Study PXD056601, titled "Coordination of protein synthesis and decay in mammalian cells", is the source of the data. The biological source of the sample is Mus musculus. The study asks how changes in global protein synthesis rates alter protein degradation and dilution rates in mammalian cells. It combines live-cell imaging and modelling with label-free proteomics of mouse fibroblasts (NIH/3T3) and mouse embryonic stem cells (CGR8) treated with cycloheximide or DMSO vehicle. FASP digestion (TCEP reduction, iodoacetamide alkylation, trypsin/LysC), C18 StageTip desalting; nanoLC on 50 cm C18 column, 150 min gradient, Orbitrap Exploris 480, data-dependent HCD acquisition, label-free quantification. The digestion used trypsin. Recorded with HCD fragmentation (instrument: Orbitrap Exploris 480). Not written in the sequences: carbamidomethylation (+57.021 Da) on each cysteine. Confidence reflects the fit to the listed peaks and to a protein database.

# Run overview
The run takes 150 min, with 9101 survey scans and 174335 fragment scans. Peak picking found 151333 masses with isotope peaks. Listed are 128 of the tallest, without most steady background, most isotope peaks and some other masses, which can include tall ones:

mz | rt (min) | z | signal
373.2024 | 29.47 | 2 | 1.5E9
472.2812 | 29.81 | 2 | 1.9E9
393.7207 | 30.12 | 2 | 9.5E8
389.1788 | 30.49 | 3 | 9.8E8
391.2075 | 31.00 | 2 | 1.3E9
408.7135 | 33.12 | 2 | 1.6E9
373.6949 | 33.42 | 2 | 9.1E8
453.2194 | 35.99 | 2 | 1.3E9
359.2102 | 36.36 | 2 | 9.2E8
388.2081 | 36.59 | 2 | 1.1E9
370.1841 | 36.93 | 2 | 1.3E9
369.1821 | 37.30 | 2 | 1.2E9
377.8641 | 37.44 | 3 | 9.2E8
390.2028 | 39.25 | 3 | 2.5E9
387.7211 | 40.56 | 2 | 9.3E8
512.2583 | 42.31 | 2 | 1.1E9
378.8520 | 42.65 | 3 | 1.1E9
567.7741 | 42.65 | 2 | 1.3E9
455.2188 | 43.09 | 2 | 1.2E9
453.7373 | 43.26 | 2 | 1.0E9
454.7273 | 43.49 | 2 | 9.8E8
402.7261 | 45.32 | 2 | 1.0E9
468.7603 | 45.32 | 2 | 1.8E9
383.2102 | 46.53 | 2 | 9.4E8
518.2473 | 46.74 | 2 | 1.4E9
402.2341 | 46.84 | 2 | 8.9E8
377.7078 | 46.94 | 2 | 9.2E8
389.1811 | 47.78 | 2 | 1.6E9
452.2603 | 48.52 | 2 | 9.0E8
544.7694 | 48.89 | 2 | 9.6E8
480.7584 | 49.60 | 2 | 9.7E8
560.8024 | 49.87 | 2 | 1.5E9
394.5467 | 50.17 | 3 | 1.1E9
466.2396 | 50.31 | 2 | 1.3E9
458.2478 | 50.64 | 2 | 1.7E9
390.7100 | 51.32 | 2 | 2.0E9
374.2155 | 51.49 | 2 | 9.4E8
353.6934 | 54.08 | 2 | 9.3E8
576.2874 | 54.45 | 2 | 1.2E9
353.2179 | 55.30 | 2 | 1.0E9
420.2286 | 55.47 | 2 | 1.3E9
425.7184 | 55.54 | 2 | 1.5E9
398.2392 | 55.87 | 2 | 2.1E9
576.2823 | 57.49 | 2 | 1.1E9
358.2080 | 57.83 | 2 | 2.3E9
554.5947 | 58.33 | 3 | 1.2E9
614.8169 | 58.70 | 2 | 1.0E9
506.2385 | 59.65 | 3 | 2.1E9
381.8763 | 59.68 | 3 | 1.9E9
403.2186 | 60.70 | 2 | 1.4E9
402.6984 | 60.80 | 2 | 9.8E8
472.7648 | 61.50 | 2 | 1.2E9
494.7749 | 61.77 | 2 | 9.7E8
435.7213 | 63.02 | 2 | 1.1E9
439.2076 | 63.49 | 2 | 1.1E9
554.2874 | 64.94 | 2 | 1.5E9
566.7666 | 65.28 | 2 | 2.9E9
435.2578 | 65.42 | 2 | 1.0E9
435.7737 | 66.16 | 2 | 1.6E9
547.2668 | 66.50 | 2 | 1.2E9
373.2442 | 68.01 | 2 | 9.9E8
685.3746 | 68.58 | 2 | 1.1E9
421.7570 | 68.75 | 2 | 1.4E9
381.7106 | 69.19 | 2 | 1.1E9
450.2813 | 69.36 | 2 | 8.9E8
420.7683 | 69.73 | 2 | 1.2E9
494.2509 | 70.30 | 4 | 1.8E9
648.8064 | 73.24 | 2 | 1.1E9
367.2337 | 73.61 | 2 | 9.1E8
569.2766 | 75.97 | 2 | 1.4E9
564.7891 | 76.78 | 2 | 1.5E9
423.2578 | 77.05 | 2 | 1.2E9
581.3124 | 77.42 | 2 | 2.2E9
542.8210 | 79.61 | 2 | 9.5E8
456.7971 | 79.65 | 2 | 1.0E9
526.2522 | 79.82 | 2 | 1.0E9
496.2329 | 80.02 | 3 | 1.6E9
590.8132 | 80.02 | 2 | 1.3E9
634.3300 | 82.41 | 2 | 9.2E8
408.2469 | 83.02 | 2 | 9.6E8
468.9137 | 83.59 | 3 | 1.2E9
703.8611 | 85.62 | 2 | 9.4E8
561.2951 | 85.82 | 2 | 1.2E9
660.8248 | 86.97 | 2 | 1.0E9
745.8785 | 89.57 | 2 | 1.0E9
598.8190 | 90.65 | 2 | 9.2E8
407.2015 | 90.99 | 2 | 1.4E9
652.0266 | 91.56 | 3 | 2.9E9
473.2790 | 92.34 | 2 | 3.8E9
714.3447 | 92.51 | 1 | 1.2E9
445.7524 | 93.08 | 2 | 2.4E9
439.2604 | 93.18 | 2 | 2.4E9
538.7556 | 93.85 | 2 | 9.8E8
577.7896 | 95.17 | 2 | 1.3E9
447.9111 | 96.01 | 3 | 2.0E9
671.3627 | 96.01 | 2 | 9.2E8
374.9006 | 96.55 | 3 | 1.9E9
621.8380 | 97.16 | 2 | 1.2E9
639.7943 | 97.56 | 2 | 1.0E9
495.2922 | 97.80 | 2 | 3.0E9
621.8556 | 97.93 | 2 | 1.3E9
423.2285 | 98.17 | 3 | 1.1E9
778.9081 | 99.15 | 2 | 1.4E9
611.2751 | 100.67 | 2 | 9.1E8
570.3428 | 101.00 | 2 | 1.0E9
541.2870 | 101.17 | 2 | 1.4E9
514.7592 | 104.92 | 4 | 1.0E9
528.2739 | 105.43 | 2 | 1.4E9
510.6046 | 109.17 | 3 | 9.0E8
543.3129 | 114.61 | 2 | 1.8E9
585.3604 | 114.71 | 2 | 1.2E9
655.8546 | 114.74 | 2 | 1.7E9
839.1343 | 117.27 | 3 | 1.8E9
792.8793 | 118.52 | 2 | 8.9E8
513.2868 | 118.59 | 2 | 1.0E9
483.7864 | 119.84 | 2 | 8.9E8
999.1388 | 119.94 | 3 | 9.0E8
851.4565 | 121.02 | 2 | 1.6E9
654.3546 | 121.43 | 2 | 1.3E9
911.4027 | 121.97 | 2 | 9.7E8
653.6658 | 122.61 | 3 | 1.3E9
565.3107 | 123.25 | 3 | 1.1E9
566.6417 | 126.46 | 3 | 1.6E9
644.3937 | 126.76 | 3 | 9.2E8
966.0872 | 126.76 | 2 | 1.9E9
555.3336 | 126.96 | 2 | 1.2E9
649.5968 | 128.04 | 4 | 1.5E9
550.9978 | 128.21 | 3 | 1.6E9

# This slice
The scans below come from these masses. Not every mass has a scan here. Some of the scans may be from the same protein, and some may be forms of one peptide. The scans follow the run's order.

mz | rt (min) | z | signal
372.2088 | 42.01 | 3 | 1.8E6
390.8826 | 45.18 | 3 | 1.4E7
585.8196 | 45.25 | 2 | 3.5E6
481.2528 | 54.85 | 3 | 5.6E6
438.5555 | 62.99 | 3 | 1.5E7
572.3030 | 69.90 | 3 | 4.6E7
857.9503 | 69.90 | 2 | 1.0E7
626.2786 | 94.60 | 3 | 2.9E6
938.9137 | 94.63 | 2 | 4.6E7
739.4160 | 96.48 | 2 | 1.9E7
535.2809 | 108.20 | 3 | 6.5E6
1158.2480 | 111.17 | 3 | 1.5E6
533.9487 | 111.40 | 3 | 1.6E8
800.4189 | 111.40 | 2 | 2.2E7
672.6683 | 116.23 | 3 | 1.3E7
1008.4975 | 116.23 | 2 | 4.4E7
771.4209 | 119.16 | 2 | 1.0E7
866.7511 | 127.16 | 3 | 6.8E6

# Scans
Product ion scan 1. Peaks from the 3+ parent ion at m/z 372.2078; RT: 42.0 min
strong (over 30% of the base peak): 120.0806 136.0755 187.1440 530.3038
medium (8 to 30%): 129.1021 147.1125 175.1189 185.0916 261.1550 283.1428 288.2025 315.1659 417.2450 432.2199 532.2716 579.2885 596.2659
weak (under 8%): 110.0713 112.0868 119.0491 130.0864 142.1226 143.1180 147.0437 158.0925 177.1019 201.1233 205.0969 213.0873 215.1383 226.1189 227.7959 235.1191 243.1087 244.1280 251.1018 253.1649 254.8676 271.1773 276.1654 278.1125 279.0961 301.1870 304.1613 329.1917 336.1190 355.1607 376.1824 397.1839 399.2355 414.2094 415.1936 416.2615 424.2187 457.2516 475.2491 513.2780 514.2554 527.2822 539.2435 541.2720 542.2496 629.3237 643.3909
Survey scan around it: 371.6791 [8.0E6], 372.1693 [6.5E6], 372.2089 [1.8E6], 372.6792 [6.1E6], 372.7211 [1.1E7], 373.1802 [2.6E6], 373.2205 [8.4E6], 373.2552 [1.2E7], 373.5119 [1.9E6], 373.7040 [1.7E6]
Fragment assignments: y1-H2O+ 129.1021, y1-NH3+ 130.0864, y1+ 147.1125, y2-NH3+ 244.1280, y2+ 261.1550, b3+ 301.1870, y3+ 376.1824, y4+ 475.2491, b5+ 527.2822
Peptide: KATPEIVDNK (fairly high)
From: Filamin-B (Flnb, Q80X90)

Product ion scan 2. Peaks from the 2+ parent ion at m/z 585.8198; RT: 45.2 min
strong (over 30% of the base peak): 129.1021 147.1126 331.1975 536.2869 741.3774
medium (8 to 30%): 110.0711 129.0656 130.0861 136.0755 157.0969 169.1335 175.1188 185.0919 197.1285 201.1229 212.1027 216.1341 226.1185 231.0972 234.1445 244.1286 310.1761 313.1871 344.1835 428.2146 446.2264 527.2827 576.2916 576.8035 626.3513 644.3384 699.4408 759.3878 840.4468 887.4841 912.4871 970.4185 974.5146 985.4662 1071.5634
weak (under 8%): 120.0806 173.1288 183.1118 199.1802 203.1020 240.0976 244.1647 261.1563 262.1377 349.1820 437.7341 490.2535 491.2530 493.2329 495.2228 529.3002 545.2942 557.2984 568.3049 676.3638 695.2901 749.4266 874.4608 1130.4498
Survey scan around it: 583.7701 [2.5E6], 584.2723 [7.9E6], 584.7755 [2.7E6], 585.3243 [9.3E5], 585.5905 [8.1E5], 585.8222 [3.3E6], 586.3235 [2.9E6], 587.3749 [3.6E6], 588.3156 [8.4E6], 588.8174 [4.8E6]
Fragment assignments: y1-H2O+ 129.1021, y1-NH3+ 130.0861, y1+ 147.1126, int(PS-CO) 157.0969, a2+ 169.1335, int(PS) 185.0919, b2+ 197.1285, y2-H2O+ 216.1341, y2+ 234.1445, int(KD) 244.1286, y3-H2O+ 313.1871, y3+ 331.1975, y4-H2O+ 428.2146, y4+ 446.2264, b5+ 527.2827, y10++ 536.2869, y5+ 545.2942, b6+ 626.3513, y7-H2O+ 741.3774, y7+ 759.3878, b8+ 840.4468, y8+ 887.4841, y9+ 974.5146, y10+ 1071.5634
Peptide: VPSKDVVDPSK (high)
From: Filamin-B (Flnb, Q80X90)

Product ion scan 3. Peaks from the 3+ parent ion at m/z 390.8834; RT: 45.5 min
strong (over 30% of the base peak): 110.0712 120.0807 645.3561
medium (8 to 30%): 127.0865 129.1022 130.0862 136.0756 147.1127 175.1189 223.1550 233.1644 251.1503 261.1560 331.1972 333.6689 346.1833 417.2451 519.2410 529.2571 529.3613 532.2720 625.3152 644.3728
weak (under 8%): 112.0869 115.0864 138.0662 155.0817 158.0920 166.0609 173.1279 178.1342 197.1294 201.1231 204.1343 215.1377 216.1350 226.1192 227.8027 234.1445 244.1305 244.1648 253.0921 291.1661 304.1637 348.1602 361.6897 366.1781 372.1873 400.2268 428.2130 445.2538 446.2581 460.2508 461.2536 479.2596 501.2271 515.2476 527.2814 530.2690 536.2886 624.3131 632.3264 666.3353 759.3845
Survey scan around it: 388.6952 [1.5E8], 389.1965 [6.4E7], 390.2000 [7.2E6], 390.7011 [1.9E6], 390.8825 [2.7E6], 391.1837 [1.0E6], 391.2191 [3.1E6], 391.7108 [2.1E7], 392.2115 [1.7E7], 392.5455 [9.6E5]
Same neutral mass as scan 2, at another charge and at about the same time. Recurring here: scan 2's b2+, b5+, y1+, y2+, y3+, y7+ and y10++.
Fragment assignments: y1-H2O+ 129.1022, y1-NH3+ 130.0862, y1+ 147.1127, b2+ 197.1294, y2-H2O+ 216.1350, y2+ 234.1445, y3+ 331.1972, y4-H2O+ 428.2130, b9-H2O++ 460.2508, b5+ 527.2814, y10++ 536.2886, y7+ 759.3845
Peptide: VPSKDVVDPSK (fairly high)
From: Filamin-B (Flnb, Q80X90)

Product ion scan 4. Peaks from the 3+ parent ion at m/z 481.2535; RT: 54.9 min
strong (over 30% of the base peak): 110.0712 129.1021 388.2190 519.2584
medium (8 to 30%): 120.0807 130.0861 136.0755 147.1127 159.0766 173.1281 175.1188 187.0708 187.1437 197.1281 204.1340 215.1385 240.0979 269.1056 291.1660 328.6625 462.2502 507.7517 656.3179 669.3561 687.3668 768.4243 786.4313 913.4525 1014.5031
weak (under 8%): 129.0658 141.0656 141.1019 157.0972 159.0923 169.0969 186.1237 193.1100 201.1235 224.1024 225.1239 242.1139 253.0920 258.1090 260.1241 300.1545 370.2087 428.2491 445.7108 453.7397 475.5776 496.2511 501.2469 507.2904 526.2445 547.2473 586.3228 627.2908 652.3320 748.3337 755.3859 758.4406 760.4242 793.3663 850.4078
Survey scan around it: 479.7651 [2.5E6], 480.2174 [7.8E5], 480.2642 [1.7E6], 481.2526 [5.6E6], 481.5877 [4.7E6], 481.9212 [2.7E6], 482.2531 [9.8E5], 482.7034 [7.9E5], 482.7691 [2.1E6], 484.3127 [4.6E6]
Fragment assignments: immonium H 110.0712, y1-H2O+ 129.1021, y1-NH3+ 130.0861, int(TG-H2O) 141.0656, y1+ 147.1127, int(TG) 159.0766, b2-NH3+ 169.0969, int(TV-CO) 173.1281, b2+ 186.1237, int(GE) 187.0708, int(IT-CO) 187.1437, int(IT-H2O) 197.1281, int(TV) 201.1235, y2+ 204.1340, int(IT) 215.1385, int(PSG-H2O) 224.1024, int(PSG) 242.1139, int(TGT) 260.1241, int(HM) 269.1056, y3+ 291.1660, int(GEI) 300.1545, y6++ 328.6625, y4-H2O+ 370.2087, y4+ 388.2190, b4+ 428.2491, b9-NH3++ 453.7397, b9++ 462.2502, precursor-NH3+++ 475.5776, y5-H2O+ 501.2469, y10++ 507.7517, y5+ 519.2584, b6+ 586.3228, y6+ 656.3179, b7-H2O+ 669.3561, b7+ 687.3668, y7+ 755.3859, a8+ 758.4406, b8-H2O+ 768.4243, b8+ 786.4313, y9+ 913.4525, y10+ 1014.5031
Peptide: KGEITGTVHMPSGK (high)
From: Filamin-B (Flnb, Q80X90)

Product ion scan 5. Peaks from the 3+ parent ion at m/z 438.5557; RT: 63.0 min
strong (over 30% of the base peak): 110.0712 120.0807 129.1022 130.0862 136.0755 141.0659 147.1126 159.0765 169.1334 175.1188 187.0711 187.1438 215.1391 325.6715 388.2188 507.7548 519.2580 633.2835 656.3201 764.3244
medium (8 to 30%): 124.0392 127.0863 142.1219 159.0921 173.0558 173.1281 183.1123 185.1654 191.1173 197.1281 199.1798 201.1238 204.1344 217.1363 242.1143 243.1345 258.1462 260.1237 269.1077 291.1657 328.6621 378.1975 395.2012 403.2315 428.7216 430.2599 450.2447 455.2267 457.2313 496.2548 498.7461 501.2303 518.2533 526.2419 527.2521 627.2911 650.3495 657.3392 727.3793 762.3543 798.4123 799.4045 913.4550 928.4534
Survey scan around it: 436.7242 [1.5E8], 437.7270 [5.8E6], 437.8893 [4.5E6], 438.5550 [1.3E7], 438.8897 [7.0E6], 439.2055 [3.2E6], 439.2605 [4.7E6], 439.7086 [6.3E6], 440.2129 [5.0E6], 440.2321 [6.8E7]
Compared with scan 4, the neutral mass is about 128.09 Da lighter. Recurring here: scan 4's y2+, y3+, y4+, y5+, y6+, y6++, y9+ and y10++.
Fragment assignments: immonium H 110.0712, y1-H2O+ 129.1022, y1-NH3+ 130.0862, y1+ 147.1126, a2+ 159.0765, b2+ 187.0711, y2+ 204.1344, int(PSG) 242.1143, int(GTV) 258.1462, int(TGT) 260.1237, y3+ 291.1657, y6++ 328.6621, y7++ 378.1975, y4+ 388.2188, int(GTVH) 395.2012, y8++ 428.7216, y9++ 457.2313, y10-H2O++ 498.7461, y10++ 507.7548, y5+ 519.2580, y6+ 656.3201, y9+ 913.4550
Peptide: GEITGTVHMPSGK (high)
From: Filamin-B (Flnb, Q80X90)

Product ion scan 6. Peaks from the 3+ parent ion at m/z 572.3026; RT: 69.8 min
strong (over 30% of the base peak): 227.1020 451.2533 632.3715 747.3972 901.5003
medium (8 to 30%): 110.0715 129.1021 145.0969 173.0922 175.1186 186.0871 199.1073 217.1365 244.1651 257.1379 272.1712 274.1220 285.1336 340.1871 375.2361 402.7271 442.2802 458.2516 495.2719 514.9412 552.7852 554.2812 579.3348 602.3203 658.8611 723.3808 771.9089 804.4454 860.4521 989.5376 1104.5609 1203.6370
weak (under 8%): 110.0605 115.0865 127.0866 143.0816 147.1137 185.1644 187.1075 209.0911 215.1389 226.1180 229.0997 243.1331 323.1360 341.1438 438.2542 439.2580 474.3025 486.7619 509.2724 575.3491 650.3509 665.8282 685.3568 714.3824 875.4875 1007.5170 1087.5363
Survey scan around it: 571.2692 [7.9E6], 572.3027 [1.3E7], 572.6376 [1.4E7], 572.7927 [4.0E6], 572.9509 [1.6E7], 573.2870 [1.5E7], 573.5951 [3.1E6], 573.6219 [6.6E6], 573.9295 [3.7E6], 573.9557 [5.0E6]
Fragment assignments: a2+ 145.0969, b2+ 173.0922, y1+ 175.1186, int(PEI) 340.1871, y3+ 375.2361, y8++ 438.2542, int(PEIV) 439.2580, y4+ 474.3025, y9-NH3++ 486.7619, y9++ 495.2719, y14+++ 514.9412, y10++ 552.7852, int(PEIVD) 554.2812, y5+ 575.3491, y11++ 602.3203, y6+ 632.3715, y12-NH3++ 650.3509, y12++ 658.8611, y13-H2O++ 714.3824, y13++ 723.3808, y7+ 747.3972, y14++ 771.9089, y8+ 875.4875, y9+ 989.5376, y10-NH3+ 1087.5363, y10+ 1104.5609, y11+ 1203.6370
Peptide: ATPEIVDNKDGTVTVR (high)
From: Filamin-B (Flnb, Q80X90)
Probably co-isolated: AAMLGQEDPPQHGLPR (3+), giving b2+ 143.0816, y2+ 272.1712, b3+ 274.1220, y4+ 442.2802, y5+ 579.3348, y7+ 804.4454, y8+ 901.5003

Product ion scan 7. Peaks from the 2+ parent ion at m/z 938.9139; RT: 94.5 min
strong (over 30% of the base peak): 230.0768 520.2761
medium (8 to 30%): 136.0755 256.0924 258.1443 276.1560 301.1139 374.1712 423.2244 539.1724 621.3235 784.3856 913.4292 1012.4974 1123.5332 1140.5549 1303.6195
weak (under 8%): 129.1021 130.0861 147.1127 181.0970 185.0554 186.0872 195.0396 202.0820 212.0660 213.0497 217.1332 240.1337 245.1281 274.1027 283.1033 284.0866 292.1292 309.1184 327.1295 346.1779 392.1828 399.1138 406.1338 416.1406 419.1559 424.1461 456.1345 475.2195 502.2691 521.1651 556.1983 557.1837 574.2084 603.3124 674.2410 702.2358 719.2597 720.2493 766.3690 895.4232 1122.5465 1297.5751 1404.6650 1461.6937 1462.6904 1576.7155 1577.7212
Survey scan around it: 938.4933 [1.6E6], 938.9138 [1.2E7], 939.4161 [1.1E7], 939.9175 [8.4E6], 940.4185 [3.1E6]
Fragment assignments: y1-H2O+ 129.1021, y1-NH3+ 130.0861, immonium Y 136.0755, y1+ 147.1127, int(NA) 186.0872, a2+ 202.0820, b2-H2O+ 212.0660, b2-NH3+ 213.0497, int(PF-CO) 217.1332, b2+ 230.0768, int(PF) 245.1281, int(DGT-H2O) 256.0924, y2-H2O+ 258.1443, int(DGT) 274.1027, y2+ 276.1560, b3-H2O+ 283.1033, b3-NH3+ 284.0866, int(YQ) 292.1292, b3+ 301.1139, int(TPF) 346.1779, int(PFE) 374.1712, int(VEY) 392.1828, b4-NH3+ 399.1138, b4+ 416.1406, y3+ 423.2244, b5-NH3+ 456.1345, int(TPFE) 475.2195, y4-H2O+ 502.2691, y4+ 520.2761, b6-H2O+ 556.1983, b6-NH3+ 557.1837, b6+ 574.2084, y5-H2O+ 603.3124, y5+ 621.3235, b7-H2O+ 719.2597, b7-NH3+ 720.2493, y6-H2O+ 766.3690, y6+ 784.3856, y7-H2O+ 895.4232, y7+ 913.4292, y8+ 1012.4974, y9-H2O+ 1122.5465, y9-NH3+ 1123.5332, y9+ 1140.5549, y10+ 1303.6195, y11+ 1404.6650, y12+ 1461.6937, y12+ M+1 1462.6904, y13+ 1576.7155, y13+ M+1 1577.7212
Peptide: DNADGTYQVEYTPFEK (high)
From: Filamin-B (Flnb, Q80X90)

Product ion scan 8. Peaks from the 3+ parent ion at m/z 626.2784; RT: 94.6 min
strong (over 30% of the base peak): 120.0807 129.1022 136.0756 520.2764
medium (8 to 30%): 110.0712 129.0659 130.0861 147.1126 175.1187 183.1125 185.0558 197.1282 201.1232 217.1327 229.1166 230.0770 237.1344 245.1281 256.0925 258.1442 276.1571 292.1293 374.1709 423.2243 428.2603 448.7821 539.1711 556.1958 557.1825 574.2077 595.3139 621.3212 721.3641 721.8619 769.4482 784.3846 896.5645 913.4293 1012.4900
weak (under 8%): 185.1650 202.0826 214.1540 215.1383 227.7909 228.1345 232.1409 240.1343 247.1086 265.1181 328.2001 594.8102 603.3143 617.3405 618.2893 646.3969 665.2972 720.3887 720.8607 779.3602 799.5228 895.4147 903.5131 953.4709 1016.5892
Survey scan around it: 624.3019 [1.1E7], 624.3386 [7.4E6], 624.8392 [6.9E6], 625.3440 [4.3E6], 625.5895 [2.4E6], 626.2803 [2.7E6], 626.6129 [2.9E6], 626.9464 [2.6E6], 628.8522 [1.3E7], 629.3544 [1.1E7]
The same neutral mass as scan 7, in a different charge state and at about the same time. The peaks in common include scan 7's y1+, y2+, y3+, y4+, y5+, y6+, y7+ and y8+.
Fragment assignments: immonium F 120.0807, y1-H2O+ 129.1022, y1-NH3+ 130.0861, immonium Y 136.0756, y1+ 147.1126, int(VE-CO) 201.1232, a2+ 202.0826, int(PF-CO) 217.1327, int(QV) 228.1345, int(VE) 229.1166, b2+ 230.0770, int(PF) 245.1281, int(TY-H2O) 247.1086, y2-H2O+ 258.1442, int(TY) 265.1181, y2+ 276.1571, int(YQ) 292.1293, int(PFE) 374.1709, y3+ 423.2243, y4+ 520.2764, b6-H2O+ 556.1958, b6-NH3+ 557.1825, b6+ 574.2077, y5-H2O+ 603.3143, y5+ 621.3212, y6+ 784.3846, y7-H2O+ 895.4147, y7+ 913.4293, y8+ 1012.4900
Peptide: DNADGTYQVEYTPFEK (high)
From: Filamin-B (Flnb, Q80X90)

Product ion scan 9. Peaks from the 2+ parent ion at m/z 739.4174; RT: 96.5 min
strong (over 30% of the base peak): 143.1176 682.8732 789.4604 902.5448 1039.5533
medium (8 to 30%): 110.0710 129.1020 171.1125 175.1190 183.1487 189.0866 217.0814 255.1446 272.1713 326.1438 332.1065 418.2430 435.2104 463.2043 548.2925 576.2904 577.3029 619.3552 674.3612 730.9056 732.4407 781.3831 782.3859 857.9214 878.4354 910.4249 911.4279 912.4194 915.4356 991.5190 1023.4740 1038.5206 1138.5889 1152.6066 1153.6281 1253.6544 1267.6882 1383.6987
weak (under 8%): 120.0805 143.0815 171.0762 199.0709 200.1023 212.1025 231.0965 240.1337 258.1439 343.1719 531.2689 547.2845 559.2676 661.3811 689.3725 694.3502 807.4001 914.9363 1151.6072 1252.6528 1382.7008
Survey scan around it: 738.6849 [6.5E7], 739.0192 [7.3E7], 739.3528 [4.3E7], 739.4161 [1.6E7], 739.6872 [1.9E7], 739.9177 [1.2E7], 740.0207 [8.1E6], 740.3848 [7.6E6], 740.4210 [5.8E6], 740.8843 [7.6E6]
Fragment assignments: immonium H 110.0710, immonium F 120.0805, y1+ 175.1190, a2+ 183.1487, y2-NH3+ 255.1446, y2+ 272.1713, int(PNN) 326.1438, int(PNNH) 463.2043, a5+ 548.2925, b5+ 576.2904, y5+ 619.3552, a6+ 661.3811, y12-NH3++ 674.3612, y12++ 682.8732, b6+ 689.3725, precursor-NH3++ 730.9056, y6+ 732.4407, y7+ 789.4604, y8+ 902.5448, y11+ 1267.6882
Peptide: LPNNHIGISFIPR (high)
From: Filamin-B (Flnb, Q80X90)
Probably co-isolated: GLSEDTTEETLKESFEGSVR (3+), giving b2+ 171.1125, b3+ 258.1439, y4+ 418.2430, y5+ 547.2845, y6+ 694.3502, y7+ 781.3831, y8+ 910.4249, y9+ 1038.5206, y10+ 1151.6072, y11+ 1252.6528

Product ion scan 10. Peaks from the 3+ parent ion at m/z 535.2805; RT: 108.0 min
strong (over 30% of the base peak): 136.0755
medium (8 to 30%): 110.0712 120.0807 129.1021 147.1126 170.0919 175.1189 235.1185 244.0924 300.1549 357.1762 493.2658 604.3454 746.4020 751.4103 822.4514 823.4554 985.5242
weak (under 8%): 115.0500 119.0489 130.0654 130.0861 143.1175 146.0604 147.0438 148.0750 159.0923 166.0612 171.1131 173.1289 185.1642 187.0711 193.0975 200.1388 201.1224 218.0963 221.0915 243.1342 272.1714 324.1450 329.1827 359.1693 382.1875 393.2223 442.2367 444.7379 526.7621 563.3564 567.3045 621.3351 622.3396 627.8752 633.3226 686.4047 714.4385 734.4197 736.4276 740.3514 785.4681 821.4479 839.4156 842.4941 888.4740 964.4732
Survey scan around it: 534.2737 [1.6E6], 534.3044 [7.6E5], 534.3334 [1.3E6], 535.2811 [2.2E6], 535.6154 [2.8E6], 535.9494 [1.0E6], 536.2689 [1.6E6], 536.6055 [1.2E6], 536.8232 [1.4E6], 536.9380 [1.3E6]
Fragment assignments: immonium H 110.0712, int(GG) 115.0500, immonium F 120.0807, y1-H2O+ 129.1021, y1-NH3+ 130.0861, immonium Y 136.0755, y1+ 147.1126, immonium W 159.0923, int(GE) 187.0711, a2+ 193.0975, b2+ 221.0915, int(PH) 235.1185, int(EL) 243.1342, int(GGE) 244.0924, int(GEL) 300.1549, int(GGEL) 357.1762, int(PAW[Trp->Kynurenin]) 359.1693, int(PHF) 382.1875, y7++ 444.7379, y8++ 493.2658, y5+ 604.3454, int(PHFPAW[Trp->Kynurenin]) 740.3514, y6+ 751.4103, y7+ 888.4740, y8+ 985.5242
Peptide: YGGELVPHFPAW[Trp->Kynurenin]VK (very low)
From: Filamin-B (Flnb, Q80X90), if the peptide is right

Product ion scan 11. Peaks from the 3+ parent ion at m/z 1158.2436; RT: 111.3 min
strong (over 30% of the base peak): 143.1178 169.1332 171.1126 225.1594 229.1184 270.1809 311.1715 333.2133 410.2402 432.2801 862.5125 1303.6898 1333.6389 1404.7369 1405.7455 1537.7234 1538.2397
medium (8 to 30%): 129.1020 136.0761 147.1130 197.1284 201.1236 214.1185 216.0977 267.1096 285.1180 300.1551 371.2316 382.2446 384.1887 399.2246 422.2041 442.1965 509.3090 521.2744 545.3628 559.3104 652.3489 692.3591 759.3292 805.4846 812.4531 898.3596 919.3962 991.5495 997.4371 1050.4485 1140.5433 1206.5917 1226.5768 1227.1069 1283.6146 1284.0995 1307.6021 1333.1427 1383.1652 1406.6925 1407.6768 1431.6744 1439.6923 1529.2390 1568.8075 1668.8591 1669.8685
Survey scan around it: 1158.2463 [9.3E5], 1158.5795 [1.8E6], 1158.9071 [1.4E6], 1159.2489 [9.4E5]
Fragment assignments: y1-H2O+ 129.1020, immonium Y 136.0761, a2+ 143.1178, y1+ 147.1130, int(PV-CO) 169.1332, b2+ 171.1126, int(PV) 197.1284, int(TV) 201.1236, int(VN) 214.1185, int(SQ) 216.0977, int(VE) 229.1184, b3+ 270.1809, int(PVN) 311.1715, y3+ 333.2133, a4+ 371.2316, b4+ 399.2246, int(PVNV) 410.2402, y4+ 432.2801, int(PSQE) 442.1965, int(PVNVV) 509.3090, y5+ 545.3628, y12++ 652.3489, b7-NH3+ 692.3591, y7+ 805.4846, y8+ 862.5125, y9+ 991.5495, y24++ 1283.6146, y12+ 1303.6898, y25++ 1333.1427, y25++ M+1 1333.6389, b27++ 1383.1652, y13+ 1404.7369, y13+ M+1 1405.7455, y27++ 1439.6923, y29-NH3++ 1529.2390, y15+ 1668.8591, y15+ M+1 1669.8685
Peptide: GLVEPVNVVDN[Deamidated]GDGTHTVTYTPSQEGPYIVSVK (medium)
From: Filamin-B (Flnb, Q80X90), if the peptide is right

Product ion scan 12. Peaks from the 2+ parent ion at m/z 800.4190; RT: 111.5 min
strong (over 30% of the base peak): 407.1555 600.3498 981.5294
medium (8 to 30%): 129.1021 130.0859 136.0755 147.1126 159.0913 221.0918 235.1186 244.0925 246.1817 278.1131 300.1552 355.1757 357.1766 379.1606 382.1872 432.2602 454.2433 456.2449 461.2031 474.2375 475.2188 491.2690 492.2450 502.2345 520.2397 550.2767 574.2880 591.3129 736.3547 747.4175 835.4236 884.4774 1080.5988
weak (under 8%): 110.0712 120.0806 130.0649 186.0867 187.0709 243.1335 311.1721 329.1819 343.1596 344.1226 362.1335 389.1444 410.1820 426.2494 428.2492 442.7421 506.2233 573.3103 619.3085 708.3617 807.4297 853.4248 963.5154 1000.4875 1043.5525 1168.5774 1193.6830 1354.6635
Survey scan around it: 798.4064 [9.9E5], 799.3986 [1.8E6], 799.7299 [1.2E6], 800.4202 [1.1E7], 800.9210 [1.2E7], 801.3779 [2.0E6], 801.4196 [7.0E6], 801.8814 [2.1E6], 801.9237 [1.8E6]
Fragment assignments: immonium H 110.0712, immonium F 120.0806, y1-H2O+ 129.1021, y1-NH3+ 130.0859, immonium Y 136.0755, y1+ 147.1126, immonium W 159.0913, int(GE) 187.0709, b2+ 221.0918, int(PH) 235.1186, int(EL) 243.1335, int(GGE) 244.0925, y2+ 246.1817, b3+ 278.1131, int(GEL) 300.1552, int(PAW) 355.1757, int(GGEL) 357.1766, a4+ 379.1606, int(PHF) 382.1872, b4-H2O+ 389.1444, b4+ 407.1555, y3+ 432.2602, y7++ 442.7421, int(PAWV) 454.2433, y8++ 491.2690, a5+ 492.2450, b5-H2O+ 502.2345, b5+ 520.2397, int(PHFPA) 550.2767, a6+ 591.3129, y5+ 600.3498, b6+ 619.3085, int(PHFPAW) 736.3547, y6+ 747.4175, b8+ 853.4248, y7+ 884.4774, y8+ 981.5294, b9+ 1000.4875, y9+ 1080.5988, b11+ 1168.5774, y10+ 1193.6830, b12+ 1354.6635
Peptide: YGGELVPHFPAWVK (high)
From: Filamin-B (Flnb, Q80X90)

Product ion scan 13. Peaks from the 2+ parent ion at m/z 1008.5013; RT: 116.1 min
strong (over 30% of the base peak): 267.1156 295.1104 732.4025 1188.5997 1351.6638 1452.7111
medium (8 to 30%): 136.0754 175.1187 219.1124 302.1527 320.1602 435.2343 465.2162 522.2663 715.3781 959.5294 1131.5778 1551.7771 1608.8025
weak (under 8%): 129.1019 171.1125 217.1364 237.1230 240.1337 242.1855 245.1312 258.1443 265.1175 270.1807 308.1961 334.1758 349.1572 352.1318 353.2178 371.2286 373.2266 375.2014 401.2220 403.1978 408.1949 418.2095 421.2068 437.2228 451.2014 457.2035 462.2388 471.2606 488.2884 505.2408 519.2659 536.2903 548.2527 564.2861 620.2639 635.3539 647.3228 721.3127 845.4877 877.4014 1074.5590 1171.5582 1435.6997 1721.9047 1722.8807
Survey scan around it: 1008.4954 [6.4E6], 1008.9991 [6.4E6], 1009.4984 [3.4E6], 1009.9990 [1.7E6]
Fragment assignments: immonium Y 136.0754, int(IG) 171.1125, y1+ 175.1187, int(MI-CO) 217.1364, int(TY-CO) 237.1230, int(GVT-H2O) 240.1337, int(MI) 245.1312, int(GVT) 258.1443, int(TY) 265.1175, a2+ 267.1156, int(IGV) 270.1807, b2+ 295.1104, int(MIG) 302.1527, int(IGVT) 371.2286, int(MIGV) 401.2220, b3+ 408.1949, y3-NH3+ 418.2095, int(GVTY) 421.2068, y3+ 435.2343, a4+ 437.2228, b4+ 465.2162, y4-NH3+ 505.2408, y4+ 522.2663, a5+ 536.2903, b5+ 564.2861, y5+ 635.3539, b6-H2O+ 647.3228, y6-NH3+ 715.3781, y6+ 732.4025, y7+ 845.4877, y8+ 959.5294, y9+ 1074.5590, y10+ 1131.5778, y11+ 1188.5997, y12+ 1351.6638, y13+ 1452.7111, y14+ 1551.7771, y15+ 1608.8025
Peptide: YMIGVTYGGDNIPLSPYR (high)
From: Filamin-B (Flnb, Q80X90)

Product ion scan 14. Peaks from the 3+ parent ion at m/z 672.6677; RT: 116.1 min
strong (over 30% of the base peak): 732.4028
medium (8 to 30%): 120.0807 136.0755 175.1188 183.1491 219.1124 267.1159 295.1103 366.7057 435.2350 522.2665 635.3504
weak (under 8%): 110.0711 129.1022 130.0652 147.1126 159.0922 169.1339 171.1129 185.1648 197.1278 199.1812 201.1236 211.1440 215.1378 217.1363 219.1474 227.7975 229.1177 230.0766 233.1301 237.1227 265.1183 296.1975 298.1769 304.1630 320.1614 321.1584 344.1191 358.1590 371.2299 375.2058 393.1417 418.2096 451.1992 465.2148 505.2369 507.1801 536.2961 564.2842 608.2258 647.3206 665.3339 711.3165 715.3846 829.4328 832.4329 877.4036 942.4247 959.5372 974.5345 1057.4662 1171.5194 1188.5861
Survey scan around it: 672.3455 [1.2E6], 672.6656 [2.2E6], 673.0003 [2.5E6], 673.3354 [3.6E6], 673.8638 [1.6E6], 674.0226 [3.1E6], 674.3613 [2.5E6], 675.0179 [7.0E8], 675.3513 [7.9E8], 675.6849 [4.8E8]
The same neutral mass as scan 13, at another charge and at about the same time. Recurring here: scan 13's b4+, b5+, y1+, y3+, y4+, y5+, y6+ and y8+.
Fragment assignments: immonium Y 136.0755, int(IG) 171.1129, y1+ 175.1188, int(IP-CO) 183.1491, int(VT) 201.1236, int(IP) 211.1440, int(DN) 230.0766, int(TY-CO) 237.1227, int(TY) 265.1183, a2+ 267.1159, b2+ 295.1103, int(PLS) 298.1769, y2-NH3+ 321.1584, int(GGDN) 344.1191, y6++ 366.7057, int(IGVT) 371.2299, int(YGGD) 393.1417, y3-NH3+ 418.2096, y3+ 435.2350, b4+ 465.2148, y4-NH3+ 505.2369, y4+ 522.2665, b5+ 564.2842, y5+ 635.3504, b6-H2O+ 647.3206, b6+ 665.3339, y6+ 732.4028, y8+ 959.5372, b10+ 1057.4662
Peptide: YMIGVTYGGDNIPLSPYR (high)
From: Filamin-B (Flnb, Q80X90)

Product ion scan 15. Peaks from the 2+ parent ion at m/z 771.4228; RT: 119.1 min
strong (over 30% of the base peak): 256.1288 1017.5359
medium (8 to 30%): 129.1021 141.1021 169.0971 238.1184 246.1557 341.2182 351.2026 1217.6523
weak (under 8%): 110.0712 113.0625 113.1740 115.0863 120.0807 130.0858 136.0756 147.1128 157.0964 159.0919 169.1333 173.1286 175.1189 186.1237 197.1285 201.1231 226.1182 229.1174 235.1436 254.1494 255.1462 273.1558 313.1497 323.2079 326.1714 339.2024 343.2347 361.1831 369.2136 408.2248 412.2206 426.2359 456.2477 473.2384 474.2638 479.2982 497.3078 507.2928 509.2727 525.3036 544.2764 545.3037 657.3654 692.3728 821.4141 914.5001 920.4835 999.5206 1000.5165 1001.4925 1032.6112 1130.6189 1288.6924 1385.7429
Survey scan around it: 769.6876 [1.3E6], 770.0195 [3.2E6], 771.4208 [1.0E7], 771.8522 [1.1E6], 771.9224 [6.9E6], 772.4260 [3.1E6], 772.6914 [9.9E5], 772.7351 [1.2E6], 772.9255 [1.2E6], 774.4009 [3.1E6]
Fragment assignments: immonium F 120.0807, a2+ 129.1021, int(PA-CO) 141.1021, b2+ 157.0964, int(PA) 169.0971, int(VP-CO) 169.1333, int(SL-CO) 173.1286, y1+ 175.1189, int(VP) 197.1285, int(SL) 201.1231, int(VE) 229.1174, int(PAS-H2O) 238.1184, y2+ 246.1557, b3+ 254.1494, int(PAS) 256.1288, int(PVE) 326.1714, y3+ 361.1831, int(PASL) 369.2136, b5+ 412.2206, int(PVEF) 473.2384, y4+ 474.2638, a6+ 497.3078, b6-H2O+ 507.2928, y9++ 509.2727, b6+ 525.3036, int(PVEFA) 544.2764, y5+ 545.3037, int(PVEFAI) 657.3654, y6+ 692.3728, y7+ 821.4141, y8+ 920.4835, y9-H2O+ 999.5206, y9-NH3+ 1000.5165, y9+ 1017.5359, y10+ 1130.6189, y11+ 1217.6523, y12+ 1288.6924, y13+ 1385.7429
Peptide: GVPASLPVEFAIDAR (high)
From: Filamin-B (Flnb, Q80X90)

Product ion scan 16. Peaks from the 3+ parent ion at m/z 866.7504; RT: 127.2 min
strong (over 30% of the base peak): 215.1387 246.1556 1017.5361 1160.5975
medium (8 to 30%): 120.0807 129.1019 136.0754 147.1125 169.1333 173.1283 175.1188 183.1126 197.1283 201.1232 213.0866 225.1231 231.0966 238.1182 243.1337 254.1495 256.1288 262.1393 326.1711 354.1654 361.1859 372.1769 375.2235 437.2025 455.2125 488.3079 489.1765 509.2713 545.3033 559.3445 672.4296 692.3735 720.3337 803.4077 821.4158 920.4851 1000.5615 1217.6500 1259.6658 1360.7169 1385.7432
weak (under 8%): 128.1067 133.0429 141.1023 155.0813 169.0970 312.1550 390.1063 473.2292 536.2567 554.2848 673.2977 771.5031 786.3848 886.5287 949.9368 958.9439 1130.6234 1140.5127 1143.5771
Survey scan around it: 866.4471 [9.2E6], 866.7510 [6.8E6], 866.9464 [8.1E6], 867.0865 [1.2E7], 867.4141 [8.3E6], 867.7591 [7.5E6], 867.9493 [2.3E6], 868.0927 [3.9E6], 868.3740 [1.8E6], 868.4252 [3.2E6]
Fragment assignments: no ion series assigned
Peptide: unidentified

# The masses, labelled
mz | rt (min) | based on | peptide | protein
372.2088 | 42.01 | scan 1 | KATPEIVDNK | Flnb
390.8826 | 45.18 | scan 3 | VPSKDVVDPSK | Flnb
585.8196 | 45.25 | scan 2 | VPSKDVVDPSK | Flnb
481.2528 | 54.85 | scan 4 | KGEITGTVHMPSGK | Flnb
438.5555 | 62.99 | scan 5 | GEITGTVHMPSGK | Flnb
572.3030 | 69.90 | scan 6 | ATPEIVDNKDGTVTVR | Flnb
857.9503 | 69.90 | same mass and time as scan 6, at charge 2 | ATPEIVDNKDGTVTVR | Flnb
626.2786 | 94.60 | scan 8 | DNADGTYQVEYTPFEK | Flnb
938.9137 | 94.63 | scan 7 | DNADGTYQVEYTPFEK | Flnb
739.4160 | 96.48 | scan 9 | LPNNHIGISFIPR | Flnb
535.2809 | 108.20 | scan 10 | YGGELVPHFPAW[Trp->Kynurenin]VK (only a guess) | Flnb, if the peptide is right
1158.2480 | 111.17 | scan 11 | GLVEPVNVVDN[Deamidated]GDGTHTVTYTPSQEGPYIVSVK (uncertain) | Flnb, if the peptide is right
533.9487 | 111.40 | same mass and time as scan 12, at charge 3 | YGGELVPHFPAWVK | Flnb
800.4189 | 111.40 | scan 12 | YGGELVPHFPAWVK | Flnb
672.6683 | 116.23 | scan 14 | YMIGVTYGGDNIPLSPYR | Flnb
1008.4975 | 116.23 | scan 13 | YMIGVTYGGDNIPLSPYR | Flnb
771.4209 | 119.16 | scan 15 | GVPASLPVEFAIDAR | Flnb
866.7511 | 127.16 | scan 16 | not assigned | -

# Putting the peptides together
- Scans 1, 2, 3, 4, 5, 6, 7, 8, 9, 12, 13, 14 and 15: 10 peptides of Filamin-B (Flnb, Q80X90). These scans cover residues 1208-1221, 1284-1299, 1413-1423, 1531-1545, 1588-1605, 1757-1787 and 1957-1969 of its 2602 residues. Scans 10 and 11 may belong here too.